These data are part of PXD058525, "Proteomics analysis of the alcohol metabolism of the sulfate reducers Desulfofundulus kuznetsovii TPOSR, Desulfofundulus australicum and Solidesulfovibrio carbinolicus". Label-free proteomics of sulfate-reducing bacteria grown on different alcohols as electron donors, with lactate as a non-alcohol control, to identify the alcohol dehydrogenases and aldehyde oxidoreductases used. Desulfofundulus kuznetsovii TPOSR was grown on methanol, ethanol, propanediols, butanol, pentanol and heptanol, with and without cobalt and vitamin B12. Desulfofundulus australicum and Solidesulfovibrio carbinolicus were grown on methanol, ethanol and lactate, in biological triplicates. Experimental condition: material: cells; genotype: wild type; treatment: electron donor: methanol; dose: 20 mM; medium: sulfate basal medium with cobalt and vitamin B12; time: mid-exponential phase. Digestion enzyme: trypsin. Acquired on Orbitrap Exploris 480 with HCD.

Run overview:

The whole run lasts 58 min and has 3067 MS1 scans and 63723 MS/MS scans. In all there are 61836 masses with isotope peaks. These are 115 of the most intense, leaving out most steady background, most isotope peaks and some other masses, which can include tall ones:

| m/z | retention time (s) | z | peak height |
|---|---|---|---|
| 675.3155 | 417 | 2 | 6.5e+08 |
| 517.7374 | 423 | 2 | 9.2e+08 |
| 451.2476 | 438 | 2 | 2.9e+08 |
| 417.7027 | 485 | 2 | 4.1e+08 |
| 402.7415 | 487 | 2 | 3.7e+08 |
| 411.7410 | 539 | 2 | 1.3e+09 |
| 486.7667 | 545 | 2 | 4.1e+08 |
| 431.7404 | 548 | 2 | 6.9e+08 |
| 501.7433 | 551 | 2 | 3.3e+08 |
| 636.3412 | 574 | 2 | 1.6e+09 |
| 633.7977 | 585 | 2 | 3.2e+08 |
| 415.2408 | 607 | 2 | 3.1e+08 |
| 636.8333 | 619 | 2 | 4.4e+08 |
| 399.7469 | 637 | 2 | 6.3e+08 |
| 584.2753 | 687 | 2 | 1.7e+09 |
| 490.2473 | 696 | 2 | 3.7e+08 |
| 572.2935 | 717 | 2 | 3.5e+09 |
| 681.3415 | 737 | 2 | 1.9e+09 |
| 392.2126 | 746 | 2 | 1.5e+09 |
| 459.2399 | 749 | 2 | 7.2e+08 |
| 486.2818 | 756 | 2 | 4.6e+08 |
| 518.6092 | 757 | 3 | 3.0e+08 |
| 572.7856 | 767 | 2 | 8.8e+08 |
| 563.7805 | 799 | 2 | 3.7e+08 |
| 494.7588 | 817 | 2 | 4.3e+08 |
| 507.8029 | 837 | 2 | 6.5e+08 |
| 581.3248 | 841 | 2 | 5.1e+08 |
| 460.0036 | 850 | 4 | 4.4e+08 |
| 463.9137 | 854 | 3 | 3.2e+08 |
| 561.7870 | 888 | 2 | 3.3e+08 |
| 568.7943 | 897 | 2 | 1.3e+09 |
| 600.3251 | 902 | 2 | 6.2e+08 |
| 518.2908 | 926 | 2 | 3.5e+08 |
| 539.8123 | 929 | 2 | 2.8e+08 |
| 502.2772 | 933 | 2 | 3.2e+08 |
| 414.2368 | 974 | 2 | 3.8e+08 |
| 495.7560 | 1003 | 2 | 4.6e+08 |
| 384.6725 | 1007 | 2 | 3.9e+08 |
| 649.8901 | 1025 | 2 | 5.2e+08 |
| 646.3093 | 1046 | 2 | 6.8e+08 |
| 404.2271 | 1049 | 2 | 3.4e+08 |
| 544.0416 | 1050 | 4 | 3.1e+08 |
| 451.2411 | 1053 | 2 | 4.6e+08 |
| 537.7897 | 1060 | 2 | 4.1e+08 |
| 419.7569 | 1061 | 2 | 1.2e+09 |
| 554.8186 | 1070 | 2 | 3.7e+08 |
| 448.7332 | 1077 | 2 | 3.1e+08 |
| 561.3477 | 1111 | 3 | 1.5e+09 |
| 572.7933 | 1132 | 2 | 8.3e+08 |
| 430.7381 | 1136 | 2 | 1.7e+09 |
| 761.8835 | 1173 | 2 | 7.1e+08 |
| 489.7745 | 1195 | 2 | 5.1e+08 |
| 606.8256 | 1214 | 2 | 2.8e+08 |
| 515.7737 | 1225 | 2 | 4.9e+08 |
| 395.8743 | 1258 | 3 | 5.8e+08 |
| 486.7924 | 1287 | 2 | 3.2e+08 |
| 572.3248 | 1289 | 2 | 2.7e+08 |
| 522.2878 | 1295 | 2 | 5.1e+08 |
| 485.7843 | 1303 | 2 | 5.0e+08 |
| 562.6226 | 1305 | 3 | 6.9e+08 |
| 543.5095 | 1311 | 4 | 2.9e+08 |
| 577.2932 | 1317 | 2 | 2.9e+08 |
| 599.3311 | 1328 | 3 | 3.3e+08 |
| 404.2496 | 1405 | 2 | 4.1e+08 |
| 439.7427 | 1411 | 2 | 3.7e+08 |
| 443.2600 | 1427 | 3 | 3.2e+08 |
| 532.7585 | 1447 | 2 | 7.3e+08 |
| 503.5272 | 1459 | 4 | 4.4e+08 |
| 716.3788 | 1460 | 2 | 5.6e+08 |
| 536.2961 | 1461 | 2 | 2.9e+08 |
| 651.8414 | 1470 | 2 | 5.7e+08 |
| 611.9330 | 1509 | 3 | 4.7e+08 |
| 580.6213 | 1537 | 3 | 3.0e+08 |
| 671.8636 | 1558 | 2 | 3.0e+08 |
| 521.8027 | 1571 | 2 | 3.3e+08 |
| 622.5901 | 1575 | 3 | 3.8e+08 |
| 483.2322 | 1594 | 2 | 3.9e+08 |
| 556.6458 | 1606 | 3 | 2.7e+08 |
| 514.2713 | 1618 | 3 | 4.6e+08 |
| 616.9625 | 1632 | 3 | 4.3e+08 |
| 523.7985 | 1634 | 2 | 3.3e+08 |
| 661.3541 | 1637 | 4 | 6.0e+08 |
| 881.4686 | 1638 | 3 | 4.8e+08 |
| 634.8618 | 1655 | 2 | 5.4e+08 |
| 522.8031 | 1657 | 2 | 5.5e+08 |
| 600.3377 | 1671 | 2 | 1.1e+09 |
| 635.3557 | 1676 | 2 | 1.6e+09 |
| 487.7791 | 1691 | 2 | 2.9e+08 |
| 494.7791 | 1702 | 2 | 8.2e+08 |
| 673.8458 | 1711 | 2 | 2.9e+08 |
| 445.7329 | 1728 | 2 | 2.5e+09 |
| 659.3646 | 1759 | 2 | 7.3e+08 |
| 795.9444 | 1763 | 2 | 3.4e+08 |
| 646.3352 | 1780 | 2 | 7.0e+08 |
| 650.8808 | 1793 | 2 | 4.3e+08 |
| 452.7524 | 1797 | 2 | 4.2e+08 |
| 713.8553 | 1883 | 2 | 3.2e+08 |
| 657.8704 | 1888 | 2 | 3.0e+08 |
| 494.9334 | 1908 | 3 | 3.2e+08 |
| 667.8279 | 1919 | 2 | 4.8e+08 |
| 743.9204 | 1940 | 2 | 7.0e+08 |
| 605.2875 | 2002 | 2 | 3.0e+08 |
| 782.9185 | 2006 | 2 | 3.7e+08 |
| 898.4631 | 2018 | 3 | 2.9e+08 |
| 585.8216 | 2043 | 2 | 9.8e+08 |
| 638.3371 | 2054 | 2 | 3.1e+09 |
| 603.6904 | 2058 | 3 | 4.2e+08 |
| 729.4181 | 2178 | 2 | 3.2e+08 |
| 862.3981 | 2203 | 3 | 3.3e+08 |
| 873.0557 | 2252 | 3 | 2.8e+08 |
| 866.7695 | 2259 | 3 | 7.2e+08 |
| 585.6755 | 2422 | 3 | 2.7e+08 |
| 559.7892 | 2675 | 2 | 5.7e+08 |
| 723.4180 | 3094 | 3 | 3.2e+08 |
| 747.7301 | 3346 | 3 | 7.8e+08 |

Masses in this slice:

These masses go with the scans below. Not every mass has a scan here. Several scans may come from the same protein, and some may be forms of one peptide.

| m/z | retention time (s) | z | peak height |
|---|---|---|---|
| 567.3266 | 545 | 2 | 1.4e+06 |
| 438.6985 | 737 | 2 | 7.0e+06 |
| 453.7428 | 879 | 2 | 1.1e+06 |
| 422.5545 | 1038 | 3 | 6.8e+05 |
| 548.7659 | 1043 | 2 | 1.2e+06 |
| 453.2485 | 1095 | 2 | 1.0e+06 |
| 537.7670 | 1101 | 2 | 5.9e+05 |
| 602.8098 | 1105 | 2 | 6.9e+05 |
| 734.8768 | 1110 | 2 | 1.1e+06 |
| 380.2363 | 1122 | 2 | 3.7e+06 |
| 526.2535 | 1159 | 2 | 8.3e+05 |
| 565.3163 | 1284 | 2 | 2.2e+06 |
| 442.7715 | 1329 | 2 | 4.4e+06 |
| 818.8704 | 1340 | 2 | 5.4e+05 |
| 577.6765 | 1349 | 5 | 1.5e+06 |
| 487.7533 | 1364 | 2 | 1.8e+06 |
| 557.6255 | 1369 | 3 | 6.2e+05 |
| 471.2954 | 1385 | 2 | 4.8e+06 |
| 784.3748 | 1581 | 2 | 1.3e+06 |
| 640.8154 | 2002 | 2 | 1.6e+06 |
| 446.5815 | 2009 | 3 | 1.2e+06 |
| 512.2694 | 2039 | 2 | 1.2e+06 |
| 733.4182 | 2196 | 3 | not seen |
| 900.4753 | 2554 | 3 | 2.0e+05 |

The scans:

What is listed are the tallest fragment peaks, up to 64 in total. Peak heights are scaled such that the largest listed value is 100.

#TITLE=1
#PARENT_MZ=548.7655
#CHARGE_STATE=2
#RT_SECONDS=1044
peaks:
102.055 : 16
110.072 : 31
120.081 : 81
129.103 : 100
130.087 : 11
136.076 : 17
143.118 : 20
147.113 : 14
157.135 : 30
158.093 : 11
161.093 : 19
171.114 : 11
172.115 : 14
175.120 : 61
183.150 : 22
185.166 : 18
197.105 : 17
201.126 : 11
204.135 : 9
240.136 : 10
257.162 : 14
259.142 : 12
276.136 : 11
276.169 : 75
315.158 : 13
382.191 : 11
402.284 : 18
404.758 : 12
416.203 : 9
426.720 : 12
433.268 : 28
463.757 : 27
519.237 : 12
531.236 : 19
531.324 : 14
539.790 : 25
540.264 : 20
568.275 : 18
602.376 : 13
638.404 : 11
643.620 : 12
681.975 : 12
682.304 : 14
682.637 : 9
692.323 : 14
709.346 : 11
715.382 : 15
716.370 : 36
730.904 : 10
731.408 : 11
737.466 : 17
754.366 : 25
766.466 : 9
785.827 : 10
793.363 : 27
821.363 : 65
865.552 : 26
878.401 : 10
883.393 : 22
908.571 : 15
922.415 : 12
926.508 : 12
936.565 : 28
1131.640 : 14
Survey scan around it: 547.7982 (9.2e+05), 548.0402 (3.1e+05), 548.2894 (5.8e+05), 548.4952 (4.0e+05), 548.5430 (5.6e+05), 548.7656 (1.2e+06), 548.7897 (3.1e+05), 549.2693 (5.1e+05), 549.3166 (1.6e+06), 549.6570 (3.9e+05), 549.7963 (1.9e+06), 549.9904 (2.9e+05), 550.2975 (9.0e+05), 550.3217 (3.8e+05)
Assigned peaks: y1 at 175.120; y2 at 276.169; y4 at 568.275; y5 at 754.366; y6 at 883.393; b5 at 692.323; b6 at 821.363; b7 at 922.415; y1-NH3 at 158.093; y2-NH3 at 259.142; b2-NH3 at 197.105; a6 at 793.363; imm(E) at 102.055; imm(Y) at 136.076
Sequence: GREWYETR, near certain, 99%

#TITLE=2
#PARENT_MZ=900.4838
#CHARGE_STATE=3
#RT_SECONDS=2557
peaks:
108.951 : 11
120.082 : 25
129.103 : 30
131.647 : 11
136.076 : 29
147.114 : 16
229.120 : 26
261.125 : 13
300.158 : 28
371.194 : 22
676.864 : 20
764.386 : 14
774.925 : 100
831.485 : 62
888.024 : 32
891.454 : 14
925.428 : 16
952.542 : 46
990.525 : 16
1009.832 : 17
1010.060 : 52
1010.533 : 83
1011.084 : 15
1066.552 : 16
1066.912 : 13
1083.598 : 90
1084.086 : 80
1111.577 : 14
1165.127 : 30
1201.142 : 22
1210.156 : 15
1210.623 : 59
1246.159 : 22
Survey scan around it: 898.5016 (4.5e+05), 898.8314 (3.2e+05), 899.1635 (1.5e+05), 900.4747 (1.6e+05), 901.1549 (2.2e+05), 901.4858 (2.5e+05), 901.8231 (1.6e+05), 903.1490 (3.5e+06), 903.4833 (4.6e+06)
Assigned peaks: y13++ at 676.864; y15++ at 774.925; y16++ at 831.485; y17++ at 888.024; y18++ at 952.542; y19++ at 1010.060; y20++ at 1083.598; y21++ at 1165.127; b2 at 229.120; b3 at 300.158; b4 at 371.194; imm(F) at 120.082; imm(Y) at 136.076
Sequence: LDAAYFDEILPVPVSDEGGAVRLPR, very likely, 90%

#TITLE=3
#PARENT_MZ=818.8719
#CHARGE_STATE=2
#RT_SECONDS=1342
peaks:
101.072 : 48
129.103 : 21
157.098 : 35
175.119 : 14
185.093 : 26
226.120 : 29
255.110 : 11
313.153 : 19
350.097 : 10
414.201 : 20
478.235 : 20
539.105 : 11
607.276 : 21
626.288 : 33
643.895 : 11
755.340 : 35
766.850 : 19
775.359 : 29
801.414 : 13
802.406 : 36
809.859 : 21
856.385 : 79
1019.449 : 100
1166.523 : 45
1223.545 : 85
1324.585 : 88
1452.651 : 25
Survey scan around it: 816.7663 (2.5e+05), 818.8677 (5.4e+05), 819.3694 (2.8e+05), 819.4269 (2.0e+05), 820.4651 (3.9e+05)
Assigned peaks: y1 at 175.119; y6 at 626.288; y7 at 755.340; y8 at 856.385; y9 at 1019.449; y10 at 1166.523; y11 at 1223.545; y12 at 1324.585; y13 at 1452.651; y14++ at 775.359; b2 at 185.093; b3 at 313.153; b4 at 414.201; y14-NH3++ at 766.850; a2 at 157.098; precursor-H2O++ at 809.859; int PQ at 226.120; imm(Q) at 101.072
Sequence: SPQTGFYTESYSGGR, near certain, 99%

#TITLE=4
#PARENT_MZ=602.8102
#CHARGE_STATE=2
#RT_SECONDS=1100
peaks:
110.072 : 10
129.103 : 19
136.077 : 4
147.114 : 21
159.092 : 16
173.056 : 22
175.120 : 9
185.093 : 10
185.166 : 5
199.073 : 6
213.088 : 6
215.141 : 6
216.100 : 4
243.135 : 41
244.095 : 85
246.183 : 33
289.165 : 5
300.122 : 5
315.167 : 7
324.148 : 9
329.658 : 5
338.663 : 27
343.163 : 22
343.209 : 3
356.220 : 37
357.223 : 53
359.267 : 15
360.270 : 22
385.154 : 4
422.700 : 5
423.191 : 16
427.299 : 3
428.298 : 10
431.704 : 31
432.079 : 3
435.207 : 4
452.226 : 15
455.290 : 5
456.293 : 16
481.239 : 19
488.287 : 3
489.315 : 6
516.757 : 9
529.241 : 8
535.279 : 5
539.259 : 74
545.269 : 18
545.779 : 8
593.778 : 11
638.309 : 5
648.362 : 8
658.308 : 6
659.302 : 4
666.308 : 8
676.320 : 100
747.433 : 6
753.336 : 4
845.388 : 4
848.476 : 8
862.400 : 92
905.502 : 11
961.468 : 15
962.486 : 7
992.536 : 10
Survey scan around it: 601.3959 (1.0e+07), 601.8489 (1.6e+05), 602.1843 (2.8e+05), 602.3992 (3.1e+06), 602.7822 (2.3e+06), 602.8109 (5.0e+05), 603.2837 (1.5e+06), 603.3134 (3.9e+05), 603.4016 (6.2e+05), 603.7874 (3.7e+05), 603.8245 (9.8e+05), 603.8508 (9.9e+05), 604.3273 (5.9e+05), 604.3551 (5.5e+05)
Assigned peaks: y1 at 147.114; y5 at 535.279; y6 at 648.362; y7 at 747.433; y8 at 848.476; y9 at 905.502; y10 at 992.536; b2 at 213.088; b3 at 300.122; y1-H2O at 129.103; a2 at 185.093
Sequence: DPSGTVLSTAEK, very likely, 90%
Another precursor seems to contribute: DGAVWHSYGGR, 2+, precursor 602.78. Ions: b2 at 173.056; y1 at 175.120; b3 at 244.095; y3 at 289.165; b4 at 343.163; y4 at 452.226; b5 at 529.241; y5 at 539.259; b6 at 666.308; y6 at 676.320; b7 at 753.336; y7 at 862.400; y8 at 961.468

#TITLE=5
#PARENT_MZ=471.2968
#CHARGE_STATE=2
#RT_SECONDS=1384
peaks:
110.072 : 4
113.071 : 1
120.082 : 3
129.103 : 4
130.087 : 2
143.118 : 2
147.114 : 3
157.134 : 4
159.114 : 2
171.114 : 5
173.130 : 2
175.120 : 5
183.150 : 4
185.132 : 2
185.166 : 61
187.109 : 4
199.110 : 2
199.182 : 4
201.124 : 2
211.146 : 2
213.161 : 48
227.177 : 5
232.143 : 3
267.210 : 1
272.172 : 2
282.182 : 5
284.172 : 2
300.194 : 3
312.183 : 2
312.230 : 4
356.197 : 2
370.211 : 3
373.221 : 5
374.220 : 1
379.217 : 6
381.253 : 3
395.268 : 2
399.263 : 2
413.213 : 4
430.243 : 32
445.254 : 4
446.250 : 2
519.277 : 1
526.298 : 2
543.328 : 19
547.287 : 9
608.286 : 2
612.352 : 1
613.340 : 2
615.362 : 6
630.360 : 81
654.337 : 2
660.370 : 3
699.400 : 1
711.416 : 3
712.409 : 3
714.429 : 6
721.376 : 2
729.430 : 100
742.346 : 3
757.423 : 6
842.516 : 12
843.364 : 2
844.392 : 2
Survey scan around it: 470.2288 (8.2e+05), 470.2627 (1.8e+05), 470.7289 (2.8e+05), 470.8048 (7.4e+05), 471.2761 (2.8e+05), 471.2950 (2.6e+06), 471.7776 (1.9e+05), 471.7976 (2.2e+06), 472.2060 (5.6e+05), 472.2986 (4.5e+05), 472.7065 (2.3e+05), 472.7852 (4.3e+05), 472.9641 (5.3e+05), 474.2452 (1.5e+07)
Assigned peaks: y1 at 175.120; y3 at 373.221; y4 at 430.243; y5 at 543.328; y6 at 630.360; y7 at 729.430; y8 at 842.516; b2 at 213.161; b3 at 312.230; b4 at 399.263; y3-NH3 at 356.197; y4-NH3 at 413.213; y5-NH3 at 526.298; y6-H2O at 612.352; y6-NH3 at 613.340; y7-H2O at 711.416; y7-NH3 at 712.409; b4-H2O at 381.253; a2 at 185.166; int LG-CO at 143.118; int VS-CO at 159.114; int LG at 171.114; int SL-CO at 173.130; int VS at 187.109; int PT at 199.110; int SL at 201.124; int LVS-H2O at 282.182; int LVS at 300.194
Sequence: VLVSLGPTR, near certain, 99%
Another precursor seems to contribute: LLVAVAAAGR, 2+, precursor 470.80. Ions: b2 at 227.177; y2 at 232.143; y4 at 374.220; y5 at 445.254; y7 at 615.362; y8 at 714.429

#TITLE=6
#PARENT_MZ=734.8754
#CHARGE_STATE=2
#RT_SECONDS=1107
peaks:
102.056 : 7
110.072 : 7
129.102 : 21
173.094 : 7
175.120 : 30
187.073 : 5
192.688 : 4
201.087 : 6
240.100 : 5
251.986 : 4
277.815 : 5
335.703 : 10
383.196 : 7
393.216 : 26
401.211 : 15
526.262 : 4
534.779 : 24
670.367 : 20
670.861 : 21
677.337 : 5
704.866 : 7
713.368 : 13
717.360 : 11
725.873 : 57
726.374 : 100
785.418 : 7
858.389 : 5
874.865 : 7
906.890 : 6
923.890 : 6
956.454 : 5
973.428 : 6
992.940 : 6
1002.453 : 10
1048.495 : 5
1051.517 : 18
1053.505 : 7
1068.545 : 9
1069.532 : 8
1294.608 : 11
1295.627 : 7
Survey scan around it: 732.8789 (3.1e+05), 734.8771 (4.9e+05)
Assigned peaks: y1 at 175.120; y6 at 785.418; y6++ at 393.216; y12++ at 670.367; b2 at 187.073; b4 at 401.211; b10 at 1068.545; b10++ at 534.779; b12 at 1294.608; b4-H2O at 383.196; b10-NH3 at 1051.517; b10-NH3++ at 526.262; a1 at 102.056; precursor-H2O++ at 725.873; precursor-NH3++ at 726.374
Sequence: EGLTPADDRLPER, very likely, 90%

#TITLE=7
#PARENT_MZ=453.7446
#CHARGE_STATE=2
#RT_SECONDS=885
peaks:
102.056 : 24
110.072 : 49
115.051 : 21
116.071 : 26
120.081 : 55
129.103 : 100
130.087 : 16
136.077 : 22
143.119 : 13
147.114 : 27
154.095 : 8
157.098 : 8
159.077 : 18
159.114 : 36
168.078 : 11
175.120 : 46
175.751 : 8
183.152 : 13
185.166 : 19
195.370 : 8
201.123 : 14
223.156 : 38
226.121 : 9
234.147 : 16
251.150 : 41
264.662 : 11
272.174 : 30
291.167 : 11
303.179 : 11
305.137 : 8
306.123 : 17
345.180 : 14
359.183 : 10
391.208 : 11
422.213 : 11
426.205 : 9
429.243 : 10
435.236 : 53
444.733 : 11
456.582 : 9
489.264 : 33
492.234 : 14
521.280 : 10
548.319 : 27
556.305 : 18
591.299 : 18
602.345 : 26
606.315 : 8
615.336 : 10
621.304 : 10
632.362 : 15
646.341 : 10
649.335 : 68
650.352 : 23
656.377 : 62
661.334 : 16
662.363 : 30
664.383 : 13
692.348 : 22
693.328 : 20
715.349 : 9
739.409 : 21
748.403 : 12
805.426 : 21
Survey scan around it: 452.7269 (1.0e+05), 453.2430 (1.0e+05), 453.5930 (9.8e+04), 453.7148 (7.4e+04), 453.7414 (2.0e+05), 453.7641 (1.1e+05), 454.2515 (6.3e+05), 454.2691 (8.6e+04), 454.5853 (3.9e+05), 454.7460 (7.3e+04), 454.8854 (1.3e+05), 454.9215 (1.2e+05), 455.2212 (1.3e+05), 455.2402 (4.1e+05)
Assigned peaks: y1 at 147.114; y2 at 234.147; y3 at 291.167; y4 at 422.213; y5 at 521.280; y7 at 649.335; y8 at 748.403; y9 at 805.426; b2 at 159.077; y1-H2O at 129.103; y1-NH3 at 130.087; precursor-H2O++ at 444.733
Sequence: TGVGAVMGSK, near certain, 99%

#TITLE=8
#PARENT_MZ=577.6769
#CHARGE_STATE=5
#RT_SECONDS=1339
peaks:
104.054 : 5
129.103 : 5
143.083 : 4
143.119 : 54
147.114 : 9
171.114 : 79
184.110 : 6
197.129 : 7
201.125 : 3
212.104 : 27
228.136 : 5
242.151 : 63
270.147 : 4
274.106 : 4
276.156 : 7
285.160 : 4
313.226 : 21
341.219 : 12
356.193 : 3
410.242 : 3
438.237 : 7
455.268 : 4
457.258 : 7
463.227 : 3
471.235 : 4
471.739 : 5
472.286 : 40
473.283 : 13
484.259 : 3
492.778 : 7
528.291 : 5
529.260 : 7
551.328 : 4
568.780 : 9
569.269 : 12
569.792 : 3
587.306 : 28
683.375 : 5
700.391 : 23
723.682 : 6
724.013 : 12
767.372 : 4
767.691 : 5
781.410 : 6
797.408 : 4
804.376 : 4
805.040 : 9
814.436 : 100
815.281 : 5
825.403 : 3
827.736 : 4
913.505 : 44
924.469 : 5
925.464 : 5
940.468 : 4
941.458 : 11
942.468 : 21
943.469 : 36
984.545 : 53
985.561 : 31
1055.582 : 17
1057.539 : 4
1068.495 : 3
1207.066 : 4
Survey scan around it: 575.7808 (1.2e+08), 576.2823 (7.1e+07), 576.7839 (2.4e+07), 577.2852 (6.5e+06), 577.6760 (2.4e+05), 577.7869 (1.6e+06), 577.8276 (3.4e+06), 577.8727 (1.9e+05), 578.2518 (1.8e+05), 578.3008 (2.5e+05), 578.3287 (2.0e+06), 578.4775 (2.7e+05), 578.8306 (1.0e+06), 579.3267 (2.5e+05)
Assigned peaks: none
Sequence: unassigned
Seems to contain ions of: VAAVNLDPVEK, 2+, precursor 577.83. Ions: y1 at 147.114; b2 at 171.114; b3 at 242.151; y2 at 276.156; b4 at 341.219; y5 at 587.306; b7 at 683.375; y6 at 700.391; y8 at 913.505

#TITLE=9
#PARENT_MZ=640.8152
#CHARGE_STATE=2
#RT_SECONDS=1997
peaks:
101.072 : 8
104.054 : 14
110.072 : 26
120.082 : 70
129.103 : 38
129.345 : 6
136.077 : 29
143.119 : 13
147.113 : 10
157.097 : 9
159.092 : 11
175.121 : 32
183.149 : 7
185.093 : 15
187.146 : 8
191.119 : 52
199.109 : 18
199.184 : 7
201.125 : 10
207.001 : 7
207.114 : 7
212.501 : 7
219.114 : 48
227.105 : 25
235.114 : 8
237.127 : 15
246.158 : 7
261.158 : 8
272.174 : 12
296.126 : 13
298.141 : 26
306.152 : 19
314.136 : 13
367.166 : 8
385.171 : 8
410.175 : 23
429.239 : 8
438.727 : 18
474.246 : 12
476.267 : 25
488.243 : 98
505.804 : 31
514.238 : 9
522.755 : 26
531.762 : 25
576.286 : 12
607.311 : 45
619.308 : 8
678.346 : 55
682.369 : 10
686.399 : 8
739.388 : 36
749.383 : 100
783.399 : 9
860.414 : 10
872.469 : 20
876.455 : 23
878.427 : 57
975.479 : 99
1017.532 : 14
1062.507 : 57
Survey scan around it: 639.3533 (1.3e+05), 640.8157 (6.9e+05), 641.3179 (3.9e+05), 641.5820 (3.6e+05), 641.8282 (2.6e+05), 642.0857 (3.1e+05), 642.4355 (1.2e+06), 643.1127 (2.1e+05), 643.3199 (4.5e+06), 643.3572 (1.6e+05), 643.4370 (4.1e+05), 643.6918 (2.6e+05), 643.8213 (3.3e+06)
Assigned peaks: y1 at 175.121; y4 at 476.267; y5 at 607.311; y6 at 678.346; y7 at 749.383; y8 at 878.427; y9++ at 488.243; y10 at 1062.507; y10++ at 531.762; b2 at 219.114; y8-H2O at 860.414; y10-H2O++ at 522.755; b5-H2O at 514.238; a2 at 191.119; int SP-CO at 157.097; int SP at 185.093; int PE-CO at 199.109; int PE at 227.105; int SPE-H2O at 296.126; int PEA at 298.141; int SPE at 314.136; int SPEA at 385.171; imm(M) at 104.054; imm(F) at 120.082
Sequence: AFSPEAAMAVMR, near certain, 99%

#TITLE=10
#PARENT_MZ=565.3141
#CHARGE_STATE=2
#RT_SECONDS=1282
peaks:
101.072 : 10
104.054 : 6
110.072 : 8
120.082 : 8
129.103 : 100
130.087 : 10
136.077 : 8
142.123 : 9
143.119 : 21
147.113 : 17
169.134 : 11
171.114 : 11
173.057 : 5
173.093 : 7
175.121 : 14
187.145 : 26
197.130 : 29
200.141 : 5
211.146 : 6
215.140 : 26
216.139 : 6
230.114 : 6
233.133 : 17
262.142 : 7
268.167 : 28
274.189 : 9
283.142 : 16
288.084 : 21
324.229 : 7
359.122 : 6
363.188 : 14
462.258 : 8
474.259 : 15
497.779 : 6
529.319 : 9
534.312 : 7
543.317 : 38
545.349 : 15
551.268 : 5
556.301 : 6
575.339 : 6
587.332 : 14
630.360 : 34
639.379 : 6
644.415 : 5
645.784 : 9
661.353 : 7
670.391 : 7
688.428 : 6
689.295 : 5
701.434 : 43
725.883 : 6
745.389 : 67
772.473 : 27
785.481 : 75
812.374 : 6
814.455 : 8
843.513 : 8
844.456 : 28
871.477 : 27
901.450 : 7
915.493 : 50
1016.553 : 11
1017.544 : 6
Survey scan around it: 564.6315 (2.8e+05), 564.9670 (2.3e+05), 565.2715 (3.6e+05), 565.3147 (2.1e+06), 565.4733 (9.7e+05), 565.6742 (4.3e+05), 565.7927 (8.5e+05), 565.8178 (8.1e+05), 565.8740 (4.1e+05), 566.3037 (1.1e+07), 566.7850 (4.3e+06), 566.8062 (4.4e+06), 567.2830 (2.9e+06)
Assigned peaks: y1 at 175.121; y2 at 274.189; y6 at 630.360; y7 at 745.389; y8 at 844.456; y9 at 915.493; b2 at 215.140; b2-H2O at 197.130; b3-H2O at 268.167; a2 at 187.145
Sequence: LTAVDGVAEVR, very likely, 90%
Another precursor seems to contribute: DGDAAGVSIAVR, 2+, precursor 565.79. Ions: b2 at 173.057; b3 at 288.084; b4 at 359.122; y6 at 644.415; y7 at 701.434; y8 at 772.473; y9 at 843.513

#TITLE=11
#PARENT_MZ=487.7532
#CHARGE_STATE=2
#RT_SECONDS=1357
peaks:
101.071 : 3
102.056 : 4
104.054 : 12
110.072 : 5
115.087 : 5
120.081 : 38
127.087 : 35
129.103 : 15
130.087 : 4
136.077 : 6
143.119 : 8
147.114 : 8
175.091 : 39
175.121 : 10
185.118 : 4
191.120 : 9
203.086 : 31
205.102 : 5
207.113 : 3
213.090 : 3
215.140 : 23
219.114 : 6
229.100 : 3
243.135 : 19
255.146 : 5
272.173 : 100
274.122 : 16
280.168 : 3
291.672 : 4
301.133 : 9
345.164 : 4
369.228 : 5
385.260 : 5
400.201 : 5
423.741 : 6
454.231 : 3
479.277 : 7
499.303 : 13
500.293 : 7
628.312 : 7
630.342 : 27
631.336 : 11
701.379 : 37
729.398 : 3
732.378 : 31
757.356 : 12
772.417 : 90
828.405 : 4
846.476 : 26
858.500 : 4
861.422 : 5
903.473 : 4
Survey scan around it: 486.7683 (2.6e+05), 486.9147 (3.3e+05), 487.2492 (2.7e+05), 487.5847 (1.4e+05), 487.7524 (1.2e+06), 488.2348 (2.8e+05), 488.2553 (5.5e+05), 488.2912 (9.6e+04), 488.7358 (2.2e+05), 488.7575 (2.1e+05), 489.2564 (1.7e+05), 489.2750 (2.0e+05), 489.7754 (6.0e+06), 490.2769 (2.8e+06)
Assigned peaks: y1 at 175.121; y2 at 272.173; y3 at 385.260; y4 at 499.303; y5 at 630.342; y6 at 701.379; y7 at 772.417; y8 at 903.473; b2 at 203.086; b3 at 274.122; b4 at 345.164; y2-NH3 at 255.146; a2 at 175.091; imm(M) at 104.054
Sequence: AMAAMNLPR, near certain, 99%

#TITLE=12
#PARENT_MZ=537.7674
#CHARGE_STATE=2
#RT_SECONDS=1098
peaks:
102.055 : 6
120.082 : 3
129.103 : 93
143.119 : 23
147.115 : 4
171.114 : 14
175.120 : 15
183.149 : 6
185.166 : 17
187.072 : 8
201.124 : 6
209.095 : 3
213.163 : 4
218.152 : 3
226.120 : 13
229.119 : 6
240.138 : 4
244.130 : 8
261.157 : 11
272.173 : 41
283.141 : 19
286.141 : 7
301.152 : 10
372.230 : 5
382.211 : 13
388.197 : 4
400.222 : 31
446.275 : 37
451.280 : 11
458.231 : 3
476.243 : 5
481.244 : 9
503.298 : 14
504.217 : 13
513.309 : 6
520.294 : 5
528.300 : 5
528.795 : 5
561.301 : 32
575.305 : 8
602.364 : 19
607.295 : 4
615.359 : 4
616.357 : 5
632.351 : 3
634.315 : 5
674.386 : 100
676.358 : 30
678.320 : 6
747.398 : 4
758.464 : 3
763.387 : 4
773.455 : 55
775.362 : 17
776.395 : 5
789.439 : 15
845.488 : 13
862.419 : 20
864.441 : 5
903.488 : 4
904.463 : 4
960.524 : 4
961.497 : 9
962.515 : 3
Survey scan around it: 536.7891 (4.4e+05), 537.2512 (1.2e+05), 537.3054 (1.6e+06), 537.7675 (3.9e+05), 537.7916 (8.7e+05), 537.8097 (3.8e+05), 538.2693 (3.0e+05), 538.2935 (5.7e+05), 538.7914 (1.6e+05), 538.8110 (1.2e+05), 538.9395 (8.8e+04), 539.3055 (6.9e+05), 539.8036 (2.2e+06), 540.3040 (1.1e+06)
Assigned peaks: y1 at 175.120; y2 at 272.173; y5 at 607.295; y6 at 678.320; y7 at 775.362; y7++ at 388.197; b2 at 171.114; a2 at 143.119; imm(E) at 102.055
Sequence: GLEPAGYDPR, very likely, 90%
Another precursor seems to contribute: EGVITVEEAK, 2+, precursor 537.79. Ions: y1 at 147.115; b2 at 187.072; y2 at 218.152; b3 at 286.141; y5 at 575.305; y6 at 676.358; y7 at 789.439

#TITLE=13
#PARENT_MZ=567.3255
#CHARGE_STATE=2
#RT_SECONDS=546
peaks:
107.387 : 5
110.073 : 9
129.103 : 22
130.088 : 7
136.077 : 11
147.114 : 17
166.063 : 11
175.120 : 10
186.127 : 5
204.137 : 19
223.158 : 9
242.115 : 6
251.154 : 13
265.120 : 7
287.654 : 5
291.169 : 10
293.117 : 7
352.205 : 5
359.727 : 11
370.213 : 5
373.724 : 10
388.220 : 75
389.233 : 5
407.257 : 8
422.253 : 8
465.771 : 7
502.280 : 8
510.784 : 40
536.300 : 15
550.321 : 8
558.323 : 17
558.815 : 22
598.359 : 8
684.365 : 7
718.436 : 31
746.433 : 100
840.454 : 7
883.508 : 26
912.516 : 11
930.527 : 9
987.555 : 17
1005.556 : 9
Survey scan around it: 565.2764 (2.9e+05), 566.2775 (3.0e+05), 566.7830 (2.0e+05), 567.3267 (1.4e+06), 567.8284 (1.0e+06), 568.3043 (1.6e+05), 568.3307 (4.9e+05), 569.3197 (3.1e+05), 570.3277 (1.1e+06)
Assigned peaks: y1 at 147.114; y2 at 204.137; y3 at 291.169; y4 at 388.220; y6 at 598.359; y8 at 883.508; y9++ at 510.784; b2 at 251.154; b3 at 407.257; b4 at 536.300; b6 at 746.433; b6++ at 373.724; b7++ at 422.253; b8 at 930.527; b8++ at 465.771; b9 at 987.555; y1-H2O at 129.103; y1-NH3 at 130.088; y2-H2O at 186.127; y4-H2O at 370.213; y9-NH3++ at 502.280; b8-H2O at 912.516; a2 at 223.158; precursor-H2O++ at 558.323; precursor-NH3++ at 558.815; int PSG at 242.115; imm(H) at 110.073
Sequence: IHREPLPSGK, near certain, 99%

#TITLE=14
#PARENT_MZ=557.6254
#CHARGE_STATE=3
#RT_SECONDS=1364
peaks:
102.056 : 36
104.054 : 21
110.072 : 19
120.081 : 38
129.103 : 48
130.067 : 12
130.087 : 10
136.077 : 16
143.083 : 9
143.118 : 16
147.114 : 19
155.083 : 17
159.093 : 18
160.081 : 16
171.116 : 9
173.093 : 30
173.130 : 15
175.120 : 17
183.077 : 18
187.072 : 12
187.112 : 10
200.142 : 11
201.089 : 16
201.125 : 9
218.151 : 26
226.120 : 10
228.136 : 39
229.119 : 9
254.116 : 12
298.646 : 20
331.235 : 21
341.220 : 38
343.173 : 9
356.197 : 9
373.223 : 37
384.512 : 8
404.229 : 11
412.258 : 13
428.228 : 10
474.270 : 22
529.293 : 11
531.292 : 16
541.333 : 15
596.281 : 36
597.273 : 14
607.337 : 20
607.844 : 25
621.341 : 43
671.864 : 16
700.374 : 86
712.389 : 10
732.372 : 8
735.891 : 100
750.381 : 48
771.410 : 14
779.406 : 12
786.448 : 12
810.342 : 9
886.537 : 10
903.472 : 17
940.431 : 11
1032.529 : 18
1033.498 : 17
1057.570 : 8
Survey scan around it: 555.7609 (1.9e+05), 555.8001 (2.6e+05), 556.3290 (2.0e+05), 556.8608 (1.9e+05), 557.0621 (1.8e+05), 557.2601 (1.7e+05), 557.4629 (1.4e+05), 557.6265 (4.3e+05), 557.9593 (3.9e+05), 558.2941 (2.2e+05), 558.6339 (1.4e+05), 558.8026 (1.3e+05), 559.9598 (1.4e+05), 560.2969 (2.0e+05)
Assigned peaks: y1 at 175.120; y3 at 373.223; y3++ at 187.112; y4 at 474.270; y5 at 621.341; y6 at 750.381; y9 at 1057.570; y9++ at 529.293; y10++ at 607.337; y11++ at 671.864; y12++ at 700.374; y13++ at 735.891; y14++ at 771.410; b2 at 201.089; y3-NH3 at 356.197; y6-H2O at 732.372; b2-H2O at 183.077; b3-H2O at 254.116; b6-H2O at 596.281; b6-NH3 at 597.273; b6-H2O++ at 298.646; b9-H2O at 903.472; b10-H2O at 1032.529; b10-NH3 at 1033.498; a1 at 102.056; a2 at 173.093; int AA at 143.083; int GE at 187.072; int GER at 343.173; imm(F) at 120.081; y10++ isotope at 607.844
Sequence: EAAGERPPLEFTPTR, near certain, 99%

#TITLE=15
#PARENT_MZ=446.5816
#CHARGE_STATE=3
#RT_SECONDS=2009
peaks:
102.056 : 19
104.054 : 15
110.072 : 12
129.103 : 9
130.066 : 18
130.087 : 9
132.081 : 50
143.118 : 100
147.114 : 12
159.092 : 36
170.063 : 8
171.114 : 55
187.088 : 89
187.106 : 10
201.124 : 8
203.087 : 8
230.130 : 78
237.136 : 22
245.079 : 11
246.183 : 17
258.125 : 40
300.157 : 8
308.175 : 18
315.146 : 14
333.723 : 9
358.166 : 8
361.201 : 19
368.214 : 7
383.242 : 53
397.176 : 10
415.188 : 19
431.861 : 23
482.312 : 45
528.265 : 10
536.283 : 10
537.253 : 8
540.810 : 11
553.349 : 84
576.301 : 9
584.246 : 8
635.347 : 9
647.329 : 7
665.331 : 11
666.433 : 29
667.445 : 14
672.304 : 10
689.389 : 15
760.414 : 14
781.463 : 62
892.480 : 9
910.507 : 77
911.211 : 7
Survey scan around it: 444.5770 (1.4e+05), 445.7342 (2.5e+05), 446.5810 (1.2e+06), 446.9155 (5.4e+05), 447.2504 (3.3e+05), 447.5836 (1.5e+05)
Assigned peaks: y1 at 147.114; y2 at 246.183; y3 at 383.242; y4 at 482.312; y5 at 553.349; y6 at 666.433; y6++ at 333.723; y7 at 781.463; y8 at 910.507; y10++ at 540.810; b2 at 258.125; b3 at 315.146; b6 at 672.304; y1-H2O at 129.103; y1-NH3 at 130.087; a2 at 230.130; int GL-CO at 143.118; int GL at 171.114; int VH at 237.136; int ED at 245.079; int GLE at 300.157; int AVH at 308.175; int LED at 358.166; int GLED at 415.188; imm(E) at 102.056; imm(H) at 110.072; imm(W) at 159.092
Sequence: AWGLEDLAVHVK, near certain, 99%

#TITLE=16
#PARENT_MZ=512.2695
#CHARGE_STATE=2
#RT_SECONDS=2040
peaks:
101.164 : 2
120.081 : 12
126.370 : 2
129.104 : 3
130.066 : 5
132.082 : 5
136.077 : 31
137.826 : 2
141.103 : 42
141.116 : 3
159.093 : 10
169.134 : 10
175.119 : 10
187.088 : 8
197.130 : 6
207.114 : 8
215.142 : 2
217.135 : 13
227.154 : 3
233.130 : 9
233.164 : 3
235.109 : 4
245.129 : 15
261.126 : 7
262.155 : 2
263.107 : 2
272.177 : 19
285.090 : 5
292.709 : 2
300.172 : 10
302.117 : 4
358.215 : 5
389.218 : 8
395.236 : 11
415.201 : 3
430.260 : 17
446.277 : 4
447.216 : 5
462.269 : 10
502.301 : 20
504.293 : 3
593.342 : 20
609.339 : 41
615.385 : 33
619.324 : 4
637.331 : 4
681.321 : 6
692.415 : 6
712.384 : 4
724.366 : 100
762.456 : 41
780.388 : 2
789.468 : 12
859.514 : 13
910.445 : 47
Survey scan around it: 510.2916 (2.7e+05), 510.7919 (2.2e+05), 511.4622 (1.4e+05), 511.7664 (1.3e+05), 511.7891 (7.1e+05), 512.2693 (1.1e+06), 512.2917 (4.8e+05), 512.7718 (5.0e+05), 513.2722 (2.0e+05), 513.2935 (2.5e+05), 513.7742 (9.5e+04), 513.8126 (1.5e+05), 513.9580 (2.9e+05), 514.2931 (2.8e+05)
Assigned peaks: y2 at 262.155; y4 at 462.269; y5 at 609.339; y6 at 724.366; y7 at 910.445; b2 at 300.172; b3 at 415.201; y3-NH3 at 358.215; y7-NH3++ at 447.216; a2 at 272.177; int FSIR at 504.293; imm(F) at 120.081; imm(W) at 159.093
Sequence: IWDFSIRS, near certain, 99%
Another precursor seems to contribute: YPFLLVDR, 2+, precursor 511.79. Ions: y1 at 175.119; b2 at 261.126; y3 at 389.218; y4 at 502.301; y5 at 615.385; y6 at 762.456; y7 at 859.514

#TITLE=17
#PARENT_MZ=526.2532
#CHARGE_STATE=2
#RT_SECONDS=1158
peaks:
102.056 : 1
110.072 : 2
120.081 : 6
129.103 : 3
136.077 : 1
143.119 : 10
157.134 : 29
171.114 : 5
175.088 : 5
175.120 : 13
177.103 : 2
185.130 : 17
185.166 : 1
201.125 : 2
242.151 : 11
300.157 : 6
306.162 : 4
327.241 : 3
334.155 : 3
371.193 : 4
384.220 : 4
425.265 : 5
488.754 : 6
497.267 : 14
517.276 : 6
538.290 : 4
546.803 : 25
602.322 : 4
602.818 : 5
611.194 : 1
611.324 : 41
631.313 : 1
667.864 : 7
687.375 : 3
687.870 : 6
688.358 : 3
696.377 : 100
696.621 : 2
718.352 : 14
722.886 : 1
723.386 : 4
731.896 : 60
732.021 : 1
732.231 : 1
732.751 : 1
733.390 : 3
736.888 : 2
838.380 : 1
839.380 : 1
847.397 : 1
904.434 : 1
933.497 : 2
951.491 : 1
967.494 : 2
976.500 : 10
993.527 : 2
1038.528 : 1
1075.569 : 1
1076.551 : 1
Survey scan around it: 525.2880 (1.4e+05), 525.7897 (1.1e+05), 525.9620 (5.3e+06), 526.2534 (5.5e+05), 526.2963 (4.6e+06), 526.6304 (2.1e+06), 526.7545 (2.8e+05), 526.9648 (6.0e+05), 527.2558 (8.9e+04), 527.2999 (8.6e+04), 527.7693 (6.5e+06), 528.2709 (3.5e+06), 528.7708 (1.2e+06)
Assigned peaks: y1 at 175.120; y5 at 517.276; y6 at 631.313; y7 at 718.352; y8 at 904.434; b2 at 334.155; a2 at 306.162; imm(F) at 120.081
Sequence: FWSNPSTGR, likely, 80%; else another sequence or form, long shot, 20%
Another precursor seems to contribute: LAGIEVPERGEHIR, 3+, precursor 525.96. Ions: b2 at 185.130; b3 at 242.151; y3 at 425.265; y5 at 611.324; y8 at 993.527

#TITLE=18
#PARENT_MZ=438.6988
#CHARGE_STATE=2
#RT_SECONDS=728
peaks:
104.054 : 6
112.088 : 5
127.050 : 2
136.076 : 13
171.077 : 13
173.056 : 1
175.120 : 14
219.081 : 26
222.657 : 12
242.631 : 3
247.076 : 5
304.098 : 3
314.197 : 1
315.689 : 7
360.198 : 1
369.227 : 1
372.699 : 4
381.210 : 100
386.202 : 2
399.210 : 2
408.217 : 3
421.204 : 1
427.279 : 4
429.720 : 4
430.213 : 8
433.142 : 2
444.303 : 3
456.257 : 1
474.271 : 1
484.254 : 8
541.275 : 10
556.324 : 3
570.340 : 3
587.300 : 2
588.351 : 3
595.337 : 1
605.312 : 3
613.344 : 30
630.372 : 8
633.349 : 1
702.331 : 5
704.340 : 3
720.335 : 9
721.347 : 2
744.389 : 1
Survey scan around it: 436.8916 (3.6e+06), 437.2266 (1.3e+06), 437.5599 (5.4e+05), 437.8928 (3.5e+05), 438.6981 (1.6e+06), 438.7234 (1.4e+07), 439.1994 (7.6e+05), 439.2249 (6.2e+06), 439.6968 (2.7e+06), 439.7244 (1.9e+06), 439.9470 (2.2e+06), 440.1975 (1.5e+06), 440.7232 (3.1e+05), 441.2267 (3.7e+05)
Assigned peaks: none
Sequence: no peptide assigned

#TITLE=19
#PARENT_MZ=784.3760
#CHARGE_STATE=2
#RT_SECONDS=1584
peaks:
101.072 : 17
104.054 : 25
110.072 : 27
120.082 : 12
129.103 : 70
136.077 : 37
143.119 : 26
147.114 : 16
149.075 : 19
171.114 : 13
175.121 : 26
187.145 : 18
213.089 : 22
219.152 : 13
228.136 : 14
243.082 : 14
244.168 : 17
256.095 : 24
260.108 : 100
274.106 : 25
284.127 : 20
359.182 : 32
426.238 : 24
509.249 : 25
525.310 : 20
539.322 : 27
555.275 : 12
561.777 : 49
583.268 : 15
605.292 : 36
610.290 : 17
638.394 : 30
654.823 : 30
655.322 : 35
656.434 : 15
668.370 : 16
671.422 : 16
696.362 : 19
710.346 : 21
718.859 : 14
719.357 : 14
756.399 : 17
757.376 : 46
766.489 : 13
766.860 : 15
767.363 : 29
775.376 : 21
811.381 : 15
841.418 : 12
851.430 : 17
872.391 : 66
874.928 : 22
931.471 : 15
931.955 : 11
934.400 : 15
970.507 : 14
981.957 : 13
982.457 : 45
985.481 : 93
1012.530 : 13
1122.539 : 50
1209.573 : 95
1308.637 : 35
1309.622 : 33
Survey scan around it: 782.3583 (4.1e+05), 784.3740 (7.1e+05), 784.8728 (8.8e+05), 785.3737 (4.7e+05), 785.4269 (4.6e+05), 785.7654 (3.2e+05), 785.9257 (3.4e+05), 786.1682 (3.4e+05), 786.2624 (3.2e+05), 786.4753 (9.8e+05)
Assigned peaks: y1 at 175.121; y5 at 509.249; y6 at 610.290; y7 at 757.376; y8 at 872.391; y9 at 985.481; y10 at 1122.539; y10++ at 561.777; y11 at 1209.573; y11++ at 605.292; y12 at 1308.637; y12++ at 654.823; y13++ at 718.859; b2 at 260.108; b3 at 359.182; b5 at 583.268; b6 at 696.362; b7 at 811.381; y13-NH3++ at 710.346; b2-NH3 at 243.082; a5 at 555.275; precursor-H2O++ at 775.376; int QV at 228.136; imm(Q) at 101.072; imm(M) at 104.054; imm(H) at 110.072; imm(F) at 120.082; imm(Y) at 136.077; y12++ isotope at 655.322; y13++ isotope at 719.357
Sequence: MQVSHLDFTGYGGR, near certain, 99%

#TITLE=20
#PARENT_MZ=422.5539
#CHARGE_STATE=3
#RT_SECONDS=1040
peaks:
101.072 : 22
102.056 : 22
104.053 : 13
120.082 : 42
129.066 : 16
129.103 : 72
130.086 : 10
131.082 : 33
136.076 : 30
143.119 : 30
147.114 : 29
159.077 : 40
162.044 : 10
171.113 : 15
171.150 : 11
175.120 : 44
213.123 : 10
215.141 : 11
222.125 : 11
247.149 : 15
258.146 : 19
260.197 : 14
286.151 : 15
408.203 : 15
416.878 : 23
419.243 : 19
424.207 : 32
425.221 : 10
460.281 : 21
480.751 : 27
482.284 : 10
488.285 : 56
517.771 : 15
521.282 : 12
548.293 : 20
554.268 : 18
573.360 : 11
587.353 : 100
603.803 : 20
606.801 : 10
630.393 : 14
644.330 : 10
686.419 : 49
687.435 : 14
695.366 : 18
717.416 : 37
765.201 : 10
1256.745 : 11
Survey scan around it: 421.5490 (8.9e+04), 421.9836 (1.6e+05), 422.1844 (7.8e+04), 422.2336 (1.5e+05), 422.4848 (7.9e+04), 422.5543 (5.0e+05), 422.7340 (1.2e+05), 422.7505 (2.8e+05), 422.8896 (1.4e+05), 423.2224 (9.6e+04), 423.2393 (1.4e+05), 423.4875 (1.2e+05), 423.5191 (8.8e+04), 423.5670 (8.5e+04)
Assigned peaks: y1 at 175.120; y3 at 419.243; y4 at 548.293; y5 at 695.366; b4++ at 286.151; b6++ at 424.207; b7++ at 480.751; b3-NH3 at 425.221; b4-NH3 at 554.268; precursor-NH3+++ at 416.878; imm(E) at 102.056; imm(M) at 104.053; imm(F) at 120.082
Sequence: RREEFEIMR, very likely, 85%; else another sequence or form, long shot, 15%

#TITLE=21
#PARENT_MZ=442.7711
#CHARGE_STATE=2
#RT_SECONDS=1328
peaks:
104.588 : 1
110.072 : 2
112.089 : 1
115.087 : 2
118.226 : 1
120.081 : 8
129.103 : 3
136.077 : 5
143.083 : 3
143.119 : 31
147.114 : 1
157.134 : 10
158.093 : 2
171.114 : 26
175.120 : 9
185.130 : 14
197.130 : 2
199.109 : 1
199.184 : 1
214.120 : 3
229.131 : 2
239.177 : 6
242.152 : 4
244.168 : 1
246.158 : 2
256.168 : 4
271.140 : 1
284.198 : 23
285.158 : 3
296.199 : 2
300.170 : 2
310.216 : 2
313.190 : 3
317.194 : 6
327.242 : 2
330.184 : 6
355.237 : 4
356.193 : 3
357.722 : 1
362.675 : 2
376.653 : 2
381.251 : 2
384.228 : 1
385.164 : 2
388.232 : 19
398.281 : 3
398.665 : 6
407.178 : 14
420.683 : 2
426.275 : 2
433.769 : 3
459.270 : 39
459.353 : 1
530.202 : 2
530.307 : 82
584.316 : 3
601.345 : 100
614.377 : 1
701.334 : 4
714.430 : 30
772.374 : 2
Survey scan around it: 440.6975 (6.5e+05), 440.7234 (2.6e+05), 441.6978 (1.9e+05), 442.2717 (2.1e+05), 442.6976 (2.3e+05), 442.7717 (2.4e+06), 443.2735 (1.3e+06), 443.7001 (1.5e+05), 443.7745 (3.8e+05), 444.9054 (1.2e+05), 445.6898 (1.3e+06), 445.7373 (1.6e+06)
Assigned peaks: y1 at 175.120; y2 at 246.158; y3 at 317.194; y4 at 388.232; y5 at 459.270; y6 at 530.307; y7 at 601.345; y8 at 714.430; y8++ at 357.722; b2 at 171.114; b3 at 284.198; b4 at 355.237; b5 at 426.275; y1-NH3 at 158.093; y2-NH3 at 229.131; y3-NH3 at 300.170; y7-NH3 at 584.316; a2 at 143.119; a4 at 327.242; a5 at 398.281; precursor-H2O++ at 433.769; int AA-CO at 115.087; int AA at 143.083; int LA-CO at 157.134; int LA at 185.130; int AAA at 214.120; int LAA at 256.168; int AAAA at 285.158; imm(R-NH3) at 112.089
Sequence: GLLAAAAAAR, near certain, 99%

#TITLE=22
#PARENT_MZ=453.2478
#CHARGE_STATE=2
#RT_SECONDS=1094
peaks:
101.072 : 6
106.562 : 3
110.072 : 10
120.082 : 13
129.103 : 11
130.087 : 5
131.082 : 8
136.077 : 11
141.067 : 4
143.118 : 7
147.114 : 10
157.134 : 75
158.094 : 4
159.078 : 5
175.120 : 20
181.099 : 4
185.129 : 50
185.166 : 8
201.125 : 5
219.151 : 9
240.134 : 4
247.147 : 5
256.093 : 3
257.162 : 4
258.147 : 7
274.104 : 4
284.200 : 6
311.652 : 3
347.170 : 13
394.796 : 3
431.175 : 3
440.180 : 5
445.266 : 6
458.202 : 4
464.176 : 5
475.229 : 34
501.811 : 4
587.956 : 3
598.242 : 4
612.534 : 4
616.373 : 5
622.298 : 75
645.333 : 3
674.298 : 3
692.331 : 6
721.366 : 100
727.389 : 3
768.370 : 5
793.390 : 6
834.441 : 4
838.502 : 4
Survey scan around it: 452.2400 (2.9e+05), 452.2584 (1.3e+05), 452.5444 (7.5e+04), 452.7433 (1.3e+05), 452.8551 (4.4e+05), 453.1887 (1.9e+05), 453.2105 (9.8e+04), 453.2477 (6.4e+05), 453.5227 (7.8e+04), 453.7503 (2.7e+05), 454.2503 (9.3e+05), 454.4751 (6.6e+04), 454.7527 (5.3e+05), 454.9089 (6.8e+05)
Assigned peaks: y1 at 175.120; y3 at 347.170; y4 at 475.229; y5 at 622.298; y5++ at 311.652; y6 at 721.366; b2 at 185.129; b3 at 284.200; y1-NH3 at 158.094; y4-NH3 at 458.202; a2 at 157.134; int VF-CO at 219.151; int VF at 247.147; imm(Q) at 101.072; imm(F) at 120.082
Sequence: AIVFQGDR, near certain, 99%

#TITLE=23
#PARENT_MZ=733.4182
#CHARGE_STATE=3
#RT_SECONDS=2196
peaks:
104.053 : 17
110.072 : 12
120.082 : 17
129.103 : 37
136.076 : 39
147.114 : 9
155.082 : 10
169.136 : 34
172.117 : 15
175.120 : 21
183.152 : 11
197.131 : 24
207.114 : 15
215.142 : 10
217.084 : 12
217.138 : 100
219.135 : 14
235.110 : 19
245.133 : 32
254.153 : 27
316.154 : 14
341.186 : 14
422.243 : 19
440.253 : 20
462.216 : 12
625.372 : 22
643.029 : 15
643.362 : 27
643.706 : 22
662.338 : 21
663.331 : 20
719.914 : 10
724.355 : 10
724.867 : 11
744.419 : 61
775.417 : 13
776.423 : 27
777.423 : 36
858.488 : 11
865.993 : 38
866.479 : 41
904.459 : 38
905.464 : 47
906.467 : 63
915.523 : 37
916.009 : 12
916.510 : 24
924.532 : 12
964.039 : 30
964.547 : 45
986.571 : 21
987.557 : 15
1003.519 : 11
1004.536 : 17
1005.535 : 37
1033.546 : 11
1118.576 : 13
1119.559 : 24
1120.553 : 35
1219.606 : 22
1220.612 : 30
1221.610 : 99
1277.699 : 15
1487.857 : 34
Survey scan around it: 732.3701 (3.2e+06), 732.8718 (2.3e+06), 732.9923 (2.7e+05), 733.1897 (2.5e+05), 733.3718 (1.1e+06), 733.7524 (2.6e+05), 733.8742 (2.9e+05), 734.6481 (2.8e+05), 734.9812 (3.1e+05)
Assigned peaks: y1 at 175.120; y8 at 915.523; y9 at 986.571; y11 at 1277.699; y13 at 1487.857; y13++ at 744.419; y16++ at 865.993; y18++ at 964.039; y18+++ at 643.029; b2-H2O at 155.082; b3-H2O at 254.153; imm(Y) at 136.076; y18+++ isotope at 643.362; y18++ isotope at 964.547
Sequence: ATVPVGSVPIYQAGIEAIEKR, very likely, 90%

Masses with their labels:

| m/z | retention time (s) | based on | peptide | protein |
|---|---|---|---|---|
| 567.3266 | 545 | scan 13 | IHREPLPSGK | Aldehyde:ferredoxin oxidoreductase (A0A4P6HR19) |
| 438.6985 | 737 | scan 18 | unknown | - |
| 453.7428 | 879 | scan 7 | TGVGAVMGSK | Aldehyde:ferredoxin oxidoreductase (A0A4P6HR19) |
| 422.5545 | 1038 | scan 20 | RREEFEIMR | Cell division protein FtsX (A0A4P6HFQ6) |
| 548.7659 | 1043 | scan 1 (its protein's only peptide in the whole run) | GREWYETR | arsB (rests on one peptide) |
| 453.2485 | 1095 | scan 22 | AIVFQGDR | Aldehyde:ferredoxin oxidoreductase (A0A4P6HR19) |
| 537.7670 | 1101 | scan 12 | GLEPAGYDPR | Aldehyde:ferredoxin oxidoreductase (A0A4P6HR19) |
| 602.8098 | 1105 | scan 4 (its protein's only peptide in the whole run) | DPSGTVLSTAEK | Lipoprotein (A0A4P6HPN0) (rests on one peptide) |
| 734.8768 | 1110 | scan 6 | EGLTPADDRLPER | Aldehyde:ferredoxin oxidoreductase (A0A4P6HR19) |
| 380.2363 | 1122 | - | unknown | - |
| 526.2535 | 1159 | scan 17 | FWSNPSTGR (uncertain) | coaBC, if the peptide is right |
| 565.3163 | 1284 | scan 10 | LTAVDGVAEVR | Cell division protein FtsX (A0A4P6HFQ6) |
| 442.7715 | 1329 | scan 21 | GLLAAAAAAR | Uncharacterized protein (A0A4P6HP82) |
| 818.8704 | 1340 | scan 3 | SPQTGFYTESYSGGR | Aldehyde:ferredoxin oxidoreductase (A0A4P6HR19) |
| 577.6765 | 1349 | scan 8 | unknown | - |
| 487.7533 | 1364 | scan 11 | AMAAMNLPR | Uncharacterized protein (A0A4P6HP82) |
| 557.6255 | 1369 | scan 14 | EAAGERPPLEFTPTR | coaBC |
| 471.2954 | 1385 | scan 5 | VLVSLGPTR | coaBC |
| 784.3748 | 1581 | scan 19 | MQVSHLDFTGYGGR | coaBC |
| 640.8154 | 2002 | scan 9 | AFSPEAAMAVMR | Cell division protein FtsX (A0A4P6HFQ6) |
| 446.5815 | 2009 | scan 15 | AWGLEDLAVHVK | Aldehyde:ferredoxin oxidoreductase (A0A4P6HR19) |
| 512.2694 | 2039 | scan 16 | IWDFSIRS | coaBC |
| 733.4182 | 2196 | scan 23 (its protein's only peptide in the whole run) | ATVPVGSVPIYQAGIEAIEKR | Phosphomethylpyrimidine synthase (A0A1M4WHW3) (rests on one peptide) |
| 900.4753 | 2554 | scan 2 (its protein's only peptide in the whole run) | LDAAYFDEILPVPVSDEGGAVRLPR | tilS (rests on one peptide) |

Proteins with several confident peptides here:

- Scans 3, 6, 7, 12, 13, 15 and 22: 7 peptides of Aldehyde:ferredoxin oxidoreductase (C3Y92_10930, A0A4P6HR19, Solidesulfovibrio carbinolicus). These scans cover residues 83-97, 192-201, 205-212, 410-431 and 538-560 of its 592 residues.
- Scans 5, 14, 16 and 19: 4 peptides of Coenzyme A biosynthesis bifunctional protein CoaBC (coaBC, A0A4P6HGY0, Solidesulfovibrio carbinolicus). These scans cover residues 1-14, 197-205, 300-314 and 399-406 of its 406 residues. Scan 17 may belong here too.
- Scans 9, 10 and 20: 3 peptides of Cell division protein FtsX (C3Y92_00320, A0A4P6HFQ6, Solidesulfovibrio carbinolicus). These scans cover residues 88-99, 142-152 and 198-206 of its 290 residues.
- Scans 11 and 21: 2 peptides of Uncharacterized protein (C3Y92_18295, A0A4P6HP82, Solidesulfovibrio carbinolicus). These scans cover residues 2-10 and 52-61 of its 240 residues.